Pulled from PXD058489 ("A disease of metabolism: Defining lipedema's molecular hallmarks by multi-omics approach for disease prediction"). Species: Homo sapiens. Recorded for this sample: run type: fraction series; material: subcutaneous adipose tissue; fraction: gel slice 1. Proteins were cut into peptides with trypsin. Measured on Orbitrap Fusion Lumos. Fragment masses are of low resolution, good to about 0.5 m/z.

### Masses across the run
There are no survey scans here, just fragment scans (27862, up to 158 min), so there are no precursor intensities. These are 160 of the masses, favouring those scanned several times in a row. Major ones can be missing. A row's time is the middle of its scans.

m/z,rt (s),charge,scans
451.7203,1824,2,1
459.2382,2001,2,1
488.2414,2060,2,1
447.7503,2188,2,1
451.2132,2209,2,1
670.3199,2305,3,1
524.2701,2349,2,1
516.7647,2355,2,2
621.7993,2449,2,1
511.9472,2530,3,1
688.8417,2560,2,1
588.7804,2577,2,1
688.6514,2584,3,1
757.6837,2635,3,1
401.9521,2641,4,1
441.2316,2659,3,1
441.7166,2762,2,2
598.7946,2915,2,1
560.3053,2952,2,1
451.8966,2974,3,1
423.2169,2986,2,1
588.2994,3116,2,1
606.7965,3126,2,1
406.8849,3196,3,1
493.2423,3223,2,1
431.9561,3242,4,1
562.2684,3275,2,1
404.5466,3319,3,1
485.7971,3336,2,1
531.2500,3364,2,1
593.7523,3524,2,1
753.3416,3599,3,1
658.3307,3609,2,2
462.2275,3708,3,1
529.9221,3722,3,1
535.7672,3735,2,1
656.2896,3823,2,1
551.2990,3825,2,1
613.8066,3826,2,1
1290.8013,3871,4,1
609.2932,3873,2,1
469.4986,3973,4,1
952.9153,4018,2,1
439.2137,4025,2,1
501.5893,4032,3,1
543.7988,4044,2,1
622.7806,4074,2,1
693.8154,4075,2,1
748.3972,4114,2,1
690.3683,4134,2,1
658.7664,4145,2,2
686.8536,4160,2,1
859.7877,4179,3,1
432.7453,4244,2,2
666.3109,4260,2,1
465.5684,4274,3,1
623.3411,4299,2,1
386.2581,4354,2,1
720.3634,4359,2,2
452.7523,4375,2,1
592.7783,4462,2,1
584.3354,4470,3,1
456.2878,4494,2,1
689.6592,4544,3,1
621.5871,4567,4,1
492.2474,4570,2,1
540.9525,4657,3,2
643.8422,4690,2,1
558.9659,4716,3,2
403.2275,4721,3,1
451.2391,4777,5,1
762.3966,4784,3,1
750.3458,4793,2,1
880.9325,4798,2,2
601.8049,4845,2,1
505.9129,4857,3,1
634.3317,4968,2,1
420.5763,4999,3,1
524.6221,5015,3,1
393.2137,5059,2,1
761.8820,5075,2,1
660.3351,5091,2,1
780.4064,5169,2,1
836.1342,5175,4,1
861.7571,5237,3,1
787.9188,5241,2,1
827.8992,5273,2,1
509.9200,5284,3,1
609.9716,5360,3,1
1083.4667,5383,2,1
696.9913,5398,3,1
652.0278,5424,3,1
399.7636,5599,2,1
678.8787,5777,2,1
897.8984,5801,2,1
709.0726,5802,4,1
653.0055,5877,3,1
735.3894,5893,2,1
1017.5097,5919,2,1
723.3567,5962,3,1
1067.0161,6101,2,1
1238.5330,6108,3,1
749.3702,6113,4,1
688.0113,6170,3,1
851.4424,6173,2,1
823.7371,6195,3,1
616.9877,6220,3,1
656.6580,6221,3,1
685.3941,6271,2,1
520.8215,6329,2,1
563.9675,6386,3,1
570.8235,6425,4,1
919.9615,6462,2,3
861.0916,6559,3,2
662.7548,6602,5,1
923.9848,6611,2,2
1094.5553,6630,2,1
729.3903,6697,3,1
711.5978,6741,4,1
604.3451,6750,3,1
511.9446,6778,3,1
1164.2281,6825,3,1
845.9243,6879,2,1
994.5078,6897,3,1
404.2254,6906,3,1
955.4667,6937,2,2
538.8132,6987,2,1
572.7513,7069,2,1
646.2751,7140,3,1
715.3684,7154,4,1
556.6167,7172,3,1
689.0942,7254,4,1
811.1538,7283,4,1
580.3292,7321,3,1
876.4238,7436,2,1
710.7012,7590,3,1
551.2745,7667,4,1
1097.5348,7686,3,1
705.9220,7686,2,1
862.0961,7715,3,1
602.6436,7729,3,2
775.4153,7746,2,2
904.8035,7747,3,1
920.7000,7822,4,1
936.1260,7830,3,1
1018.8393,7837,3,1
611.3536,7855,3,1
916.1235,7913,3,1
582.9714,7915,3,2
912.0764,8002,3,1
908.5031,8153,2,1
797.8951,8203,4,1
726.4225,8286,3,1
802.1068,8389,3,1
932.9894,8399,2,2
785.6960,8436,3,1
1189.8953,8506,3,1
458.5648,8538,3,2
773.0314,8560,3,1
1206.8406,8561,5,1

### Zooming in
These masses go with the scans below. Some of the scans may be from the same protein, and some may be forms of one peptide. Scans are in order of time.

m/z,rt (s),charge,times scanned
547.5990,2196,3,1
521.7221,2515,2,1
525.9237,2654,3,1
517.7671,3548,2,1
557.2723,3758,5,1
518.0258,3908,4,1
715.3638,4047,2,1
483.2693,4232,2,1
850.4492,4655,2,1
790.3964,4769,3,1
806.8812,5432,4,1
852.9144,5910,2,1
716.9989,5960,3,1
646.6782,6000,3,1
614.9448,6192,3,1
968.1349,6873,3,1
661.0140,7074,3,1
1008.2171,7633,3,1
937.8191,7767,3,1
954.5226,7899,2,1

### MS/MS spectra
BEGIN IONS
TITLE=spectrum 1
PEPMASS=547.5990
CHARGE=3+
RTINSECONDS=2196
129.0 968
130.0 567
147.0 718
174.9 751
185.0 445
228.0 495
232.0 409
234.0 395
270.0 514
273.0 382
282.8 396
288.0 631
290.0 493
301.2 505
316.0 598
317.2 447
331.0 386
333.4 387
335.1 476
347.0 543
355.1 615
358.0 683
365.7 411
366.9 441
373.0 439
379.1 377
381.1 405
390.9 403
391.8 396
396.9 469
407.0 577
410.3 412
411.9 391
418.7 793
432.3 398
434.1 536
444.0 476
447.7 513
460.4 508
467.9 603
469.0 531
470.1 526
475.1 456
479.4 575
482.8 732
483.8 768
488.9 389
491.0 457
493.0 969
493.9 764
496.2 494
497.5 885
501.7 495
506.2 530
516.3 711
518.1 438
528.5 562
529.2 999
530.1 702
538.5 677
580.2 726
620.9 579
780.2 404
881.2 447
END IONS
Sequences that fit: {"EGM[Oxidation]KGQLTEASSATSK": "99%"}
Source protein: Inositol 1,4,5-trisphosphate-gated calcium channel ITPR2 (ITPR2, Q14571)
Fragment assignments:
  147.0 y1 +K
  234.0 y2 +S
  335.1 y3 +T
  493.0 y5 +SA
  580.2 y6 +S
  780.2 y8 +EA
  390.9 y8 2+

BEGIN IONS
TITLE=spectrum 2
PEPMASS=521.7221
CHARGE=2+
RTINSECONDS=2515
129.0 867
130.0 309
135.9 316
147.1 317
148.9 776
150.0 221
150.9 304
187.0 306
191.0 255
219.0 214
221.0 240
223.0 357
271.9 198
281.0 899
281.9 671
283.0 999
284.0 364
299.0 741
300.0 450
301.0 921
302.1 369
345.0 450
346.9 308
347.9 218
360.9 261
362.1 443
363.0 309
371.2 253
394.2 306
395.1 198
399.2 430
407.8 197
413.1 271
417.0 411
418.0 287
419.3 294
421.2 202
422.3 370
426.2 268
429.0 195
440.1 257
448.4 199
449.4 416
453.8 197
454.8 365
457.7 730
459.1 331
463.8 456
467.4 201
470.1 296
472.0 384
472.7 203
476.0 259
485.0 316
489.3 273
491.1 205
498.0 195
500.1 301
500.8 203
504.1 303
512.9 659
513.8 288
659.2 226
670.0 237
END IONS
Sequences that fit: {"QM[Oxidation]TSDSTEK": "90%"}
Source protein: Isoform 2 of Breast carcinoma-amplified sequence 1 (BCAS1, O75363-2)
Fragment assignments:
  463.8 y4 or b4

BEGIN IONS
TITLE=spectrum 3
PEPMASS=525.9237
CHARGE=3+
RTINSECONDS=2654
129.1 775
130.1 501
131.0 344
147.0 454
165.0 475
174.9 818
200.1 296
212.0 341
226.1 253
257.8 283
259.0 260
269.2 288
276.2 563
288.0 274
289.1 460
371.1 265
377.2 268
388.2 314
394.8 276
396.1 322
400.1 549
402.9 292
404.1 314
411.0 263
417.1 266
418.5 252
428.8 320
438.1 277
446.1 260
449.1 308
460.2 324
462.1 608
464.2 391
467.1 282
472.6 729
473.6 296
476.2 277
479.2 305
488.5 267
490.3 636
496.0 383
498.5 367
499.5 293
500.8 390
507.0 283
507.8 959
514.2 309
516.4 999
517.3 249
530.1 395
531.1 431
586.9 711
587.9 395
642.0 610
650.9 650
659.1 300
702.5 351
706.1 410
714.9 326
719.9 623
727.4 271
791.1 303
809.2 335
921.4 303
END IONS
Sequences that fit: {"M[Oxidation]QQLDRENQELR": "99%"}
Source protein: FYVE and coiled-coil domain-containing protein 1 (FYCO1, Q9BQS8)
Fragment assignments:
  174.9 y1 +R
  288.0 y2 +L
  417.1 y3 +E
  659.1 y5 +NQ
  586.9 y9 2+
  650.9 y10 2+ +Q
  714.9 y11 2+ +Q
  276.2 b2 +M[Oxidation]Q
  404.1 b3 +Q
  516.4 b8 2+
  394.8 y6 2+ or b6 2+

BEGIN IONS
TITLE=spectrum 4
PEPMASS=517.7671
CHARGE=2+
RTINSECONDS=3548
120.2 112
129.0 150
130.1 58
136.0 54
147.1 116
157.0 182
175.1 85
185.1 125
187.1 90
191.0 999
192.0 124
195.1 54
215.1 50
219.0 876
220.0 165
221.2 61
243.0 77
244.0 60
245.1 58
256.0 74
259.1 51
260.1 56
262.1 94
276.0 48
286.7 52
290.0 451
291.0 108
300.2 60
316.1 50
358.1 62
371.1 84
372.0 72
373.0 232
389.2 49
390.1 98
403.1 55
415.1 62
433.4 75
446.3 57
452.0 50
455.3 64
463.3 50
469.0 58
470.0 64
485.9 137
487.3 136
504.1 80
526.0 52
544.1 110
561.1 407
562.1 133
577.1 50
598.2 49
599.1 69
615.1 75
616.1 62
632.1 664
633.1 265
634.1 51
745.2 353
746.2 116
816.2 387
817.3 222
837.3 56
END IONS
Sequences that fit: {"M[Oxidation]AALTQDIR": "90%"}
Source protein: Transferrin receptor protein 2 (TFR2, Q9UP52)
Fragment assignments:
  175.1 y1 +R
  632.1 y5
  745.2 y6 +L
  373.0 y6 2+
  816.2 y7 +A
  219.0 b2 +M[Oxidation]A
  290.0 b3 +A
  504.1 b5 +LT
  157.0 y1-H2O
  191.0 a2
  262.1 a3
  633.1 y5 isotope
  746.2 y6 isotope
  817.3 y7 isotope

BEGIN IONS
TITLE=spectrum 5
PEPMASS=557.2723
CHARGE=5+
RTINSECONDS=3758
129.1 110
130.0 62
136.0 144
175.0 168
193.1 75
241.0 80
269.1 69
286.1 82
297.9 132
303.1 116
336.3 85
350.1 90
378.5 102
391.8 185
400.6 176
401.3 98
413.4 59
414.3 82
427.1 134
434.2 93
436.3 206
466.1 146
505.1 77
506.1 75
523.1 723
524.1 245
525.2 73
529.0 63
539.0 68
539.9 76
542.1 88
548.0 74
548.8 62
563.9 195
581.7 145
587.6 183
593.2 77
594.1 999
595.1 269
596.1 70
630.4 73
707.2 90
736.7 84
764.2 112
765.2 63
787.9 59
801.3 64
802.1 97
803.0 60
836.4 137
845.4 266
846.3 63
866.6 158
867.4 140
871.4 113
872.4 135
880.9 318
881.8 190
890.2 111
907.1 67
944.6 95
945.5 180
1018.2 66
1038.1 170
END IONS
Sequences that fit: {"AGPAHAGHTAPMRPSYSAQEGLAGYQR picked at isotope +1": "90%"}
Source protein: Tensin-1 (TNS1, Q9HBL0)
Fragment assignments:
  175.0 y1 +R
  303.1 y2 +Q
  466.1 y3 +Y
  523.1 y4 +G
  594.1 y5 +A
  707.2 y6 +L
  129.1 b2 +AG
  434.2 b5 +PAH
  350.1 b8 2+ +AGH
  400.6 b9 2+ +T
  871.4 b10 +A
  436.3 b10 2+
  802.1 b16 2+
  845.4 b17 2+ +S
  880.9 b18 2+ +A
  1038.1 b21 2+ +QEG
  836.4 b17-H2O 2+
  269.1 a4
  764.2 y7 or y14 2+
  136.0 Y immonium
  524.1 y4 isotope
  595.1 y5 isotope

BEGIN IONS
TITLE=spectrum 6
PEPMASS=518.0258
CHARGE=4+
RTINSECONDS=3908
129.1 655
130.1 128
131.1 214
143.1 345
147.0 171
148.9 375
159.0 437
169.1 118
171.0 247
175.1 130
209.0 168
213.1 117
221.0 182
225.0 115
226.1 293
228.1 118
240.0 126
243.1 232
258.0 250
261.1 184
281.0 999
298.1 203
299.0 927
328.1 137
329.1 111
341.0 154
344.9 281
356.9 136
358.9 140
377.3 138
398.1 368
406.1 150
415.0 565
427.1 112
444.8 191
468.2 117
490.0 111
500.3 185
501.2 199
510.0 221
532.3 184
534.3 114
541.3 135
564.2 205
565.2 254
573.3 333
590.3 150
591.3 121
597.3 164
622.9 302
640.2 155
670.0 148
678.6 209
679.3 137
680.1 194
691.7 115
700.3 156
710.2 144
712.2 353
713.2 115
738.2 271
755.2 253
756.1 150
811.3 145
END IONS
Sequences that fit: {"TGVAVNK[Carbamyl]PAEFTVDAKHGGK": "70%"}
Source protein: Filamin-A (FLNA, P21333), if the peptide is right
Fragment assignments:
  147.0 y1 +K
  261.1 y3 +GG
  398.1 y4 +H
  597.3 y6 +AK
  712.2 y7 +D
  811.3 y8 +V
  159.0 b2 +TG
  258.0 b3 +V
  622.9 b18 3+
  129.1 y1-H2O
  243.1 y3-H2O
  240.0 b3-H2O
  131.1 a2 or y3 2+
  679.3 b13 2+ or y13 2+

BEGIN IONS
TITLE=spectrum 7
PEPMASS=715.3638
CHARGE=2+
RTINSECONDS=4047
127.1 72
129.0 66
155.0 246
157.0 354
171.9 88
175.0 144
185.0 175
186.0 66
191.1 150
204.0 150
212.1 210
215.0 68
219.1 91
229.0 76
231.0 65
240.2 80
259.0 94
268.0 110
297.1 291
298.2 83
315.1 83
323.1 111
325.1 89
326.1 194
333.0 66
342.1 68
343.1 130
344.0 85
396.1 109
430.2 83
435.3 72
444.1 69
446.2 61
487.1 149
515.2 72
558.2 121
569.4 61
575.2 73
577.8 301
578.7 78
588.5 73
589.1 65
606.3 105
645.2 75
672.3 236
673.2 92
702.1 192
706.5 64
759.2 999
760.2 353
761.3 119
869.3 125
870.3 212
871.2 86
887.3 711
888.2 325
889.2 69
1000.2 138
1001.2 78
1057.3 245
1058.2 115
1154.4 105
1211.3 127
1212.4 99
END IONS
Sequences that fit: {"AFGPGLQGGSAGSPAR": "99%"}
Source protein: Filamin-A (FLNA, P21333)
Fragment assignments:
  175.0 y1 +R
  343.1 y3 +PA
  487.1 y5 +GS
  558.2 y6 +A
  645.2 y7 +S
  702.1 y8 +G
  759.2 y9 +G
  887.3 y10 +Q
  444.1 y10 2+
  1057.3 y12 +GL
  1154.4 y13 +P
  577.8 y13 2+
  1211.3 y14 +G
  606.3 y14 2+
  219.1 b2 +AF
  157.0 y1-H2O
  229.0 y2-NH3
  325.1 y3-H2O
  326.1 y3-NH3
  869.3 y10-H2O
  870.3 y10-NH3
  435.3 y10-H2O 2+
  191.1 a2
  515.2 a6
  430.2 y4 or b5
  1000.2 y11 or b12
  760.2 y9 isotope
  871.2 y10-NH3 isotope
  888.2 y10 isotope
  1058.2 y12 isotope
  1212.4 y14 isotope

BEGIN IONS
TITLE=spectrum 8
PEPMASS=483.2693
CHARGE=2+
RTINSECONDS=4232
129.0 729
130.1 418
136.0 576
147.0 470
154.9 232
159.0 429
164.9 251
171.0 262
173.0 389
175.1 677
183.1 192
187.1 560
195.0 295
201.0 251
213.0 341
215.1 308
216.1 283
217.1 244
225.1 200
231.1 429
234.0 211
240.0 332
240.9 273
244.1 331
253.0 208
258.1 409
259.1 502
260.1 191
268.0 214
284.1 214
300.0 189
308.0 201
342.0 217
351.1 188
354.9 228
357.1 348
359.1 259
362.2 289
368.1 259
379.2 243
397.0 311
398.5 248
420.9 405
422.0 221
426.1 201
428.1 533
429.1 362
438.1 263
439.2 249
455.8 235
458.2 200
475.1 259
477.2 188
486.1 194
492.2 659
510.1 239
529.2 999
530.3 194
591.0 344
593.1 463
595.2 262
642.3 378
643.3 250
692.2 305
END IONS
Sequences that fit: {"EGVAVLYSK": "95%"}
Source protein: Probable E3 ubiquitin-protein ligase HERC1 (HERC1, Q15751)
Fragment assignments:
  147.0 y1 +K
  234.0 y2 +S
  397.0 y3 +Y
  510.1 y4 +L
  187.1 b2 +EG
  357.1 b4 +VA
  129.0 y1-H2O
  268.0 b3-H2O
  438.1 b5-H2O
  159.0 a2
  258.1 a3
  136.0 Y immonium

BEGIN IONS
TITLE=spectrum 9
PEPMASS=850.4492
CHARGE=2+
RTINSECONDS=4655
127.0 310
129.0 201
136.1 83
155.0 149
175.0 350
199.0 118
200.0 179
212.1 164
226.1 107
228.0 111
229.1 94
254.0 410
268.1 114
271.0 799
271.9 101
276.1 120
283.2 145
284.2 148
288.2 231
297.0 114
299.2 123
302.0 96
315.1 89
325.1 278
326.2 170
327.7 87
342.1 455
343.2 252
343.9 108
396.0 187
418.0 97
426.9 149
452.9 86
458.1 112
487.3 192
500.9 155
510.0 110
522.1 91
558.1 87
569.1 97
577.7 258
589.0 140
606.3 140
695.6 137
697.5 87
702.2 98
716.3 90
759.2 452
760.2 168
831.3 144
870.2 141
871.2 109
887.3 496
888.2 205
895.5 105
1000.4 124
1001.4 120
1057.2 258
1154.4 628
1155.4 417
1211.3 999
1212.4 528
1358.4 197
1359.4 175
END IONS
Relative to scan 7, the neutral mass is about 270.17 Da heavier. The peaks in common include scan 7's y8, y9, y10, y12, y13, y13 2+, y14 and y14 2+.
Sequences that fit: {"VK[Carbamyl]AFGPGLQGGSAGSPAR": "60%", "[Carbamyl]-VKAFGPGLQGGSAGSPAR": "30%"}
Source protein: Filamin-A (FLNA, P21333)
Fragment assignments, assuming the first:
  175.0 y1 +R
  487.3 y5
  558.1 y6 +A
  702.2 y8 +GS
  759.2 y9 +G
  887.3 y10 +Q
  1000.4 y11 +L
  500.9 y11 2+
  1057.2 y12 +G
  1154.4 y13 +P
  577.7 y13 2+
  1211.3 y14 +G
  606.3 y14 2+
  1358.4 y15 +F
  271.0 b2 +VK[Carbamyl]
  342.1 b3 +A
  228.0 y2-H2O
  254.0 b2-NH3
  325.1 b3-NH3 or y3-H2O
  760.2 y9 isotope
  888.2 y10 isotope
  1155.4 y13 isotope
  1212.4 y14 isotope
  1359.4 y15 isotope

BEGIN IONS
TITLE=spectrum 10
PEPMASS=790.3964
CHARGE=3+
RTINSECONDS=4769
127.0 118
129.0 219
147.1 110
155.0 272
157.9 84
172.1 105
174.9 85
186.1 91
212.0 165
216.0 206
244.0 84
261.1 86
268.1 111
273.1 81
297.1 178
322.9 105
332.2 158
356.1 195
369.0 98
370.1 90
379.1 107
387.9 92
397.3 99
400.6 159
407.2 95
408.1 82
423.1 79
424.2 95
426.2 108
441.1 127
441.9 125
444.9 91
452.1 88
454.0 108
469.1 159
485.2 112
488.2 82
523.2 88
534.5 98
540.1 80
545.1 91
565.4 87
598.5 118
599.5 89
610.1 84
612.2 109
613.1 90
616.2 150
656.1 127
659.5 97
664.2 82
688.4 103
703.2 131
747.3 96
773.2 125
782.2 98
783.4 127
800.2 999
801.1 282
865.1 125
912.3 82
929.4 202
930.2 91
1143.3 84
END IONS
Sequences that fit: {"SQGDASK[Carbamyl]VTAQGPGLEPSGNIANK": "80%"}
Source protein: Filamin-A (FLNA, P21333), if the peptide is right
Fragment assignments:
  147.1 y1 +K
  261.1 y2 +N
  332.2 y3 +A
  616.2 y6 +GNI
  800.2 y8 +PS
  929.4 y9 +E
  216.0 b2 +SQ
  273.1 b3 +G
  664.2 b14 2+
  129.0 y1-H2O
  244.0 y2-NH3
  441.1 b5-H2O
  912.3 y18 2+ or y9-NH3
  801.1 y8 isotope

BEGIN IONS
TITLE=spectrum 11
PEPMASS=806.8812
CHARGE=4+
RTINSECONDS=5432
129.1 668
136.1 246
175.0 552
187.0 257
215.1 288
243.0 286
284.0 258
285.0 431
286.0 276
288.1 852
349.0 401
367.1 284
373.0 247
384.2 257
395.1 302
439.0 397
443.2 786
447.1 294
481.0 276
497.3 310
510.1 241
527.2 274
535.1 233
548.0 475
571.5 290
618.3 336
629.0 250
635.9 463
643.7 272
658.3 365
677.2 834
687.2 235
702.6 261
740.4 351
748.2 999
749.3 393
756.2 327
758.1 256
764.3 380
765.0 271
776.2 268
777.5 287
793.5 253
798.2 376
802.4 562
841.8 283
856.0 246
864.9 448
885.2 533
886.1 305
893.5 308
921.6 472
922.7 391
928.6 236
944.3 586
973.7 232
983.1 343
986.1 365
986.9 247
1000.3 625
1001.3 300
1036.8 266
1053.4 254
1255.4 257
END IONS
Sequences that fit: {"EAGHGTTKEEITKDAEGLDEIDHAEMELR": "90%"}
Source protein: Plasma membrane calcium-transporting ATPase 4 (ATP2B4, P23634)
Fragment assignments:
  175.0 y1 +R
  288.1 y2 +L
  548.0 y4 +ME
  677.2 y5 +E
  748.2 y6 +A
  885.2 y7 +H
  443.2 y7 2+
  1000.3 y8 +D
  864.9 y15 2+
  921.6 y16 2+ +D
  986.1 y17 2+ +K
  1036.8 y18 2+ +T
  944.3 y25 3+
  395.1 b4
  535.1 b6-H2O
  740.4 b14-H2O 2+
  367.1 a4
  764.3 b8-H2O or y13 2+
  802.4 parent-H2O 4+
  886.1 y7 isotope
  1001.3 y8 isotope

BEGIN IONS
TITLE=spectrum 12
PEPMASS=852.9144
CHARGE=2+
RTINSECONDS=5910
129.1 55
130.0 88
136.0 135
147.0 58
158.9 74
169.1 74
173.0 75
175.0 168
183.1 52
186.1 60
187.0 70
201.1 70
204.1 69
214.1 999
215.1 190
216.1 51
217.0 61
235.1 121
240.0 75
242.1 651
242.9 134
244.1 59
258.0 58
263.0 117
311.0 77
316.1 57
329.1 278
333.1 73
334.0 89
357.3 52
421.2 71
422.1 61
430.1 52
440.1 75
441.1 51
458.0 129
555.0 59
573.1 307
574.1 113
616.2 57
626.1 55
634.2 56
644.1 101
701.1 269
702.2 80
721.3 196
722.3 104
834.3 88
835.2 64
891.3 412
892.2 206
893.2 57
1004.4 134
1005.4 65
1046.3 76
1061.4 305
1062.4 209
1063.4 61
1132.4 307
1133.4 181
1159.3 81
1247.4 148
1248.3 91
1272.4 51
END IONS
Sequences that fit: {"QISEDSERTGGSPSVR": "90%"}
Source protein: Msx2-interacting protein (SPEN, Q96T58)
Fragment assignments:
  175.0 y1 +R
  1132.4 y11
  242.1 b2 +QI
  329.1 b3 +S
  573.1 b5 +ED
  1046.3 b9
  311.0 b3-H2O
  555.0 b5-H2O
  214.1 a2
  430.1 a4
  458.0 b4 or y4
  1247.4 y12 or b12
  574.1 b5 isotope
  1133.4 y11 isotope

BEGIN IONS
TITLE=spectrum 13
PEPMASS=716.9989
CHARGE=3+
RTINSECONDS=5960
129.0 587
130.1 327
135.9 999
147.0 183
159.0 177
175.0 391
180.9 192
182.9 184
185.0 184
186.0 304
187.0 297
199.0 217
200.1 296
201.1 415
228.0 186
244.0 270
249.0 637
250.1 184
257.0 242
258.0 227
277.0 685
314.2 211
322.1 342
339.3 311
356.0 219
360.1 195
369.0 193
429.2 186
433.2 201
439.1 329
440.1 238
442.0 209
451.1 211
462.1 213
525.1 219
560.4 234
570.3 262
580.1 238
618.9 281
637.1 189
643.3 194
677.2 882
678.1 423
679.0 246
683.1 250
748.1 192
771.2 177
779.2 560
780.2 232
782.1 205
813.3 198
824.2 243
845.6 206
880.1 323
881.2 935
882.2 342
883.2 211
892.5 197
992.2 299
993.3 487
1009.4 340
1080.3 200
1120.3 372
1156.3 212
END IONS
Sequences that fit: {"GVM[Oxidation]EHLEQQAQGFPEEFR picked at isotope +1": "90%"}
Source protein: Spectrin beta chain, erythrocytic (SPTB, P11277)
Fragment assignments:
  175.0 y1 +R
  322.1 y2 +F
  451.1 y3 +E
  580.1 y4 +E
  677.2 y5 +P
  339.3 y5 2+
  824.2 y6 +F
  881.2 y7 +G
  1009.4 y8 +Q
  683.1 b6
  129.0 a2
  570.3 b10 2+ or b5
  678.1 y5 isotope
  882.2 y7 isotope

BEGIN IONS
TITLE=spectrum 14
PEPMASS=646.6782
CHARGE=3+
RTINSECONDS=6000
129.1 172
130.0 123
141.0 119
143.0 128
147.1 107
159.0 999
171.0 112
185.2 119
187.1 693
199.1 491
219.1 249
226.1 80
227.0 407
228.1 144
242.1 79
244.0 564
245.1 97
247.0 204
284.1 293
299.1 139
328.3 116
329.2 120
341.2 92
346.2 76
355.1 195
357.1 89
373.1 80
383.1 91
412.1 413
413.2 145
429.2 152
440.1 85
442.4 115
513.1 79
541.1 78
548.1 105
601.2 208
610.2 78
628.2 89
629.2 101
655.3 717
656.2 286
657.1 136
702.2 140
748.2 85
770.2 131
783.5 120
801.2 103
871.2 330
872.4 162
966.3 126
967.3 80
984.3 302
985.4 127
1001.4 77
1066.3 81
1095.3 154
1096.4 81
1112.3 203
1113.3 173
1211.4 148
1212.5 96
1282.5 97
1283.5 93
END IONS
Sequences that fit: {"DAGEGLLAVQITDPEGKPK": "99%"}
Source protein: Filamin-A (FLNA, P21333)
Fragment assignments:
  147.1 y1 +K
  429.2 y4 +GKP
  655.3 y6 +PE
  328.3 y6 2+
  770.2 y7 +D
  871.2 y8 +T
  984.3 y9 +I
  1112.3 y10 +Q
  1211.4 y11 +V
  1282.5 y12 +A
  783.5 y15 2+ +GLL
  187.1 b2 +DA
  373.1 b4 +GE
  129.1 y1-H2O
  541.1 y5-NH3
  159.0 a2
  628.2 a7
  226.1 y2-H2O or b3-H2O
  244.0 y2 or b3
  355.1 b4-H2O or y3-NH3
  412.1 b5-H2O or y4-NH3
  872.4 y8 isotope
  985.4 y9 isotope
  1113.3 y10 isotope
  1212.5 y11 isotope

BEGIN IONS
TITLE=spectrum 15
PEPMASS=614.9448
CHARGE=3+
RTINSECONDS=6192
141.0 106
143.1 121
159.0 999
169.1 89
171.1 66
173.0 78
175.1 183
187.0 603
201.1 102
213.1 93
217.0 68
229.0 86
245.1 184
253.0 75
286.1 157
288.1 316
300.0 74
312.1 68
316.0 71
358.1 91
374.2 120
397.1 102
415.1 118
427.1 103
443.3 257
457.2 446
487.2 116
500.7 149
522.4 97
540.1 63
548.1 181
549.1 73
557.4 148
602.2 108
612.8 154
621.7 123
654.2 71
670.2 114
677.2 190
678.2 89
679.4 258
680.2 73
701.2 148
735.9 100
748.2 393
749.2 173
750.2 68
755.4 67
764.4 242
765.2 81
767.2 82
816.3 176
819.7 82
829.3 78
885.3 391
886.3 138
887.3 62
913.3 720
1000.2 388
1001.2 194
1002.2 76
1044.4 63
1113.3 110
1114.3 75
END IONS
Against scan 11, this peptide measures about 1381.68 Da lighter. Recurring here: that scan's y1, y2, y5, y6, y7, y7 2+ and y8.
Sequences that fit: {"DAEGLDEIDHAEMELR": "99%"}
Source protein: Plasma membrane calcium-transporting ATPase 4 (ATP2B4, P23634)
Fragment assignments:
  175.1 y1 +R
  288.1 y2 +L
  677.2 y5 +EME
  748.2 y6 +A
  885.3 y7 +H
  443.3 y7 2+
  1000.2 y8 +D
  500.7 y8 2+
  1113.3 y9 +I
  557.4 y9 2+
  621.7 y10 2+ +E
  679.4 y11 2+ +D
  735.9 y12 2+ +L
  764.4 y13 2+ +G
  829.3 y14 2+ +E
  187.0 b2 +DA
  316.0 b3 +E
  612.8 y10-H2O 2+
  670.2 y11-H2O 2+
  755.4 y13-H2O 2+
  819.7 y14-H2O 2+
  159.0 a2
  548.1 y4 or b10 2+
  678.2 y5 isotope
  749.2 y6 isotope
  886.3 y7 isotope
  1001.2 y8 isotope
  1114.3 y9 isotope

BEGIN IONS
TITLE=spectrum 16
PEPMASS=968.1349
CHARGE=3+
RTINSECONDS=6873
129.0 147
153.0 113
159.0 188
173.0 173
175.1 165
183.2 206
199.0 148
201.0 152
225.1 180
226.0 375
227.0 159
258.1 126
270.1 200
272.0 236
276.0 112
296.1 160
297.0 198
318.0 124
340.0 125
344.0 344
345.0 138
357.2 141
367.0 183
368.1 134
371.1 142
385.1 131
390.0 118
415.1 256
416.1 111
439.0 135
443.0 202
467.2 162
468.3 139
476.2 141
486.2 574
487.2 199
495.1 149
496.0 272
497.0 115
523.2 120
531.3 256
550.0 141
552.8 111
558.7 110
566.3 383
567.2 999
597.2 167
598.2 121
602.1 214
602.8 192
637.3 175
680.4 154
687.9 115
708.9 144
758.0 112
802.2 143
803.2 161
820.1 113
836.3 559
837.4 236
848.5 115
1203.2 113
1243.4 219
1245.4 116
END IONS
Sequences that fit: {"SHAAEAPGDPQAAASLLAPMDVGEEPLEK picked at isotope +1": "90%"}
Source protein: Ectonucleotide pyrophosphatase/phosphodiesterase family member 1 (ENPP1, P22413)
Fragment assignments:
  276.0 y2 +EK
  486.2 y4 +PL
  1243.4 y11
  225.1 b2 +SH
  296.1 b3 +A
  367.0 b4 +A
  567.2 b6 +EA
  836.3 b9 +PGD
  467.2 b10 2+ +P
  531.3 b11 2+ +Q
  129.0 y1-H2O
  487.2 y4 isotope
  837.4 b9 isotope

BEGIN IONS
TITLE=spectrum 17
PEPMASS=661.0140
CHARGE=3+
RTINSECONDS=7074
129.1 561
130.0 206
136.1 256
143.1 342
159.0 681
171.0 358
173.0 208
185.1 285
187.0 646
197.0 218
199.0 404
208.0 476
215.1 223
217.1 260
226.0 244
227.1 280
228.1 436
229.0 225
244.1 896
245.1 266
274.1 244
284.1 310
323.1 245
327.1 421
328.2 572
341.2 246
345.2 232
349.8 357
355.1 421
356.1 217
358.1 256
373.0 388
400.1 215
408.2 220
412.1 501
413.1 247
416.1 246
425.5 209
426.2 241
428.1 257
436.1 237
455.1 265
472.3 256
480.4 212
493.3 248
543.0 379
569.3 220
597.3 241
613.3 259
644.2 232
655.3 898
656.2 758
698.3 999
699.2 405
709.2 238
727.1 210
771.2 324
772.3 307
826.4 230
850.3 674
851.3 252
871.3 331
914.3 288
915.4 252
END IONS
Compared with scan 14, the neutral mass is about 43.01 Da heavier. Recurring here: that scan's b2 and b4. Shifted by that mass, divided by the ion's charge: that scan's y4 to 472.3, y6 to 698.3, y6 2+ to 349.8, y8 to 914.3.
Sequences that fit: {"DAGEGLLAVQITDPEGK[Carbamyl]PK": "85%"}
Source protein: Filamin-A (FLNA, P21333)
Fragment assignments:
  244.1 y2 +PK
  208.0 y3 2+ +K[Carbamyl]
  472.3 y4 +G
  698.3 y6 +PE
  349.8 y6 2+
  914.3 y8 +TD
  187.0 b2 +DA
  373.0 b4 +GE
  826.4 b9
  129.1 y1-H2O
  227.1 y2-NH3
  355.1 b4-H2O
  709.2 b8-H2O
  159.0 a2
  226.0 b3-H2O or y2-H2O
  655.3 parent-H2O 3+
  699.2 y6 isotope

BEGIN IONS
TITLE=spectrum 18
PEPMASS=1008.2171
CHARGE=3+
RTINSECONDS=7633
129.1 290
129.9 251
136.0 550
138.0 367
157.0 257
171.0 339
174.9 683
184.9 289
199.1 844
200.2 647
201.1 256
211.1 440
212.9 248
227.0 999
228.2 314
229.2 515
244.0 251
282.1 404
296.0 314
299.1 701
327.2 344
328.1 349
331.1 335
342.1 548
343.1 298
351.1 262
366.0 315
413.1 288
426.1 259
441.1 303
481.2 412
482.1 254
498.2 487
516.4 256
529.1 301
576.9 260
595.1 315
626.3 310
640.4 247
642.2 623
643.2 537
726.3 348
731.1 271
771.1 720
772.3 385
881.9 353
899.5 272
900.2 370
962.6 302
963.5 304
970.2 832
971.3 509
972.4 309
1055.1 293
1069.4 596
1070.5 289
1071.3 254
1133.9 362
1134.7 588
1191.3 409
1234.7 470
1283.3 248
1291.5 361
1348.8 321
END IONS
Sequences that fit: {"ILVDLSNPGGRPALAYESVVAQEGSPILR picked at isotope +1": "90%"}
Source protein: Plexin-A1 (PLXNA1, Q9UIW2)
Fragment assignments:
  174.9 y1 +R
  498.2 y4 +PIL
  642.2 y6 +GS
  771.1 y7 +E
  1069.4 y10 +VAQ
  1133.9 y22 2+
  1191.3 y23 2+ +N
  1234.7 y24 2+ +S
  1291.5 y25 2+ +L
  1348.8 y26 2+ +D
  899.5 y26 3+
  227.0 b2 +IL
  441.1 b4 +VD
  157.0 y1-H2O
  199.1 a2
  413.1 a4
  970.2 y9 or y28 3+
  136.0 Y immonium
  1070.5 y10 isotope

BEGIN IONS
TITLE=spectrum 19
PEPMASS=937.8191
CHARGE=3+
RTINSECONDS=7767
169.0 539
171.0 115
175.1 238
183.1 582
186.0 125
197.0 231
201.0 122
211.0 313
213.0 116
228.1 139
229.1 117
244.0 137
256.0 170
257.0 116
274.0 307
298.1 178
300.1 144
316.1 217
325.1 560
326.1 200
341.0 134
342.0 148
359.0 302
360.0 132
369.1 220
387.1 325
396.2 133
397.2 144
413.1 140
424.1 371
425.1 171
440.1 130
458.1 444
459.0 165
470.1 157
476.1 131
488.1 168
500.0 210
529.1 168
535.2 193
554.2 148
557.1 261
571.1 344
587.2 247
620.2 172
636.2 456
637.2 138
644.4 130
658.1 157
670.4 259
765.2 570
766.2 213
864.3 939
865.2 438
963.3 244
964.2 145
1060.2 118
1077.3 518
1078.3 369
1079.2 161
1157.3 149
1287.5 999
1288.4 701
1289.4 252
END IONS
Sequences that fit: {"LSDALAVEDDQVAPVPLNVVETSSSVR picked at isotope +1": "90%"}
Source protein: Kinectin (KTN1, Q86UP2)
Fragment assignments:
  175.1 y1 +R
  274.0 y2 +V
  535.2 y5 +SSS
  636.2 y6 +T
  765.2 y7 +E
  864.3 y8 +V
  963.3 y9 +V
  1077.3 y10 +N
  1287.5 y12 +PL
  644.4 y12 2+
  201.0 b2 +LS
  316.1 b3 +D
  387.1 b4 +A
  500.0 b5 +L
  571.1 b6 +A
  1157.3 b11
  256.0 y2-H2O
  369.1 b4-H2O
  359.0 a4
  637.2 y6 isotope
  766.2 y7 isotope
  865.2 y8 isotope
  964.2 y9 isotope
  1078.3 y10 isotope
  1288.4 y12 isotope

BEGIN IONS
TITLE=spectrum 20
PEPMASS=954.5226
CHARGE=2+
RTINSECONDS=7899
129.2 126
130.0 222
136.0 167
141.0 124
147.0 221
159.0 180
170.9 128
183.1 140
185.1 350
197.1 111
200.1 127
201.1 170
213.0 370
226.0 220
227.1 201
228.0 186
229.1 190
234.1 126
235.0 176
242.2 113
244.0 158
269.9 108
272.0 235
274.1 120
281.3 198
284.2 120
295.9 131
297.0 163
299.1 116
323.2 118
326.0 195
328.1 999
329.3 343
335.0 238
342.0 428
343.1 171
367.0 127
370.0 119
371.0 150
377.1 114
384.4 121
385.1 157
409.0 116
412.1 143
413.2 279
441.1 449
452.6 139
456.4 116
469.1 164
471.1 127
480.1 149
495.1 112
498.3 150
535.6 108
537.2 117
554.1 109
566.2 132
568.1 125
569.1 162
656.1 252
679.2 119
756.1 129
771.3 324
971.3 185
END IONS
Sequences that fit: {"VLDLIVNGISIN[Deamidated]SAYTSK": "90%", "VLDLIVN[Deamidated]GISINSAYTSK": "10%"}
Source protein: Plasma membrane calcium-transporting ATPase 4 (ATP2B4, P23634)
Fragment assignments, assuming the first:
  147.0 y1 +K
  234.1 y2 +S
  335.0 y3 +T
  498.3 y4 +Y
  569.1 y5 +A
  656.1 y6 +S
  771.3 y7 +N[Deamidated]
  971.3 y9 +SI
  213.0 b2 +VL
  328.1 b3 +D
  441.1 b4 +L
  554.1 b5 +I
  480.1 y4-H2O
  185.1 a2
  136.0 Y immonium

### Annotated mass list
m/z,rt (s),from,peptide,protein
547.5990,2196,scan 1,EGM[Oxidation]KGQLTEASSATSK,ITPR2
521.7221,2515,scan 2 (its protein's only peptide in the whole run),QM[Oxidation]TSDSTEK,BCAS1 (rests on one peptide)
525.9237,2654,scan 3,M[Oxidation]QQLDRENQELR,FYCO1
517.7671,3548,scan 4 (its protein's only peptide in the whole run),M[Oxidation]AALTQDIR,TFR2 (rests on one peptide)
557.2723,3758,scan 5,AGPAHAGHTAPMRPSYSAQEGLAGYQR picked at isotope +1,TNS1
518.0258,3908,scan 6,TGVAVNK[Carbamyl]PAEFTVDAKHGGK (uncertain),"FLNA, if the peptide is right"
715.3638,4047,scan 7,AFGPGLQGGSAGSPAR,FLNA
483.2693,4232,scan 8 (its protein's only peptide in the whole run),EGVAVLYSK,HERC1 (rests on one peptide)
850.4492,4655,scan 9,VK[Carbamyl]AFGPGLQGGSAGSPAR (site uncertain),FLNA
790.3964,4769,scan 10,SQGDASK[Carbamyl]VTAQGPGLEPSGNIANK (uncertain),"FLNA, if the peptide is right"
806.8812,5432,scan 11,EAGHGTTKEEITKDAEGLDEIDHAEMELR,ATP2B4
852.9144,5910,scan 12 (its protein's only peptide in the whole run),QISEDSERTGGSPSVR,SPEN (rests on one peptide)
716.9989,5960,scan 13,GVM[Oxidation]EHLEQQAQGFPEEFR picked at isotope +1,SPTB
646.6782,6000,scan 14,DAGEGLLAVQITDPEGKPK,FLNA
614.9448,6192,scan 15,DAEGLDEIDHAEMELR,ATP2B4
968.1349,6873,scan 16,SHAAEAPGDPQAAASLLAPMDVGEEPLEK picked at isotope +1,ENPP1
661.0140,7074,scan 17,DAGEGLLAVQITDPEGK[Carbamyl]PK,FLNA
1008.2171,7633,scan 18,ILVDLSNPGGRPALAYESVVAQEGSPILR picked at isotope +1,PLXNA1
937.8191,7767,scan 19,LSDALAVEDDQVAPVPLNVVETSSSVR picked at isotope +1,KTN1
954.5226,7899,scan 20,VLDLIVNGISIN[Deamidated]SAYTSK (site uncertain),ATP2B4

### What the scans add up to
- Scans 7, 9, 14 and 17: 3 peptides of Filamin-A (FLNA, P21333). These scans cover residues 1070-1087 and 1574-1592 of its 2647 residues. Scans 6 and 10 may belong here too.
- Scans 11, 15 and 20: 3 peptides of Plasma membrane calcium-transporting ATPase 4 (ATP2B4, P23634). These scans cover residues 500-517 and 1059-1087 of its 1241 residues.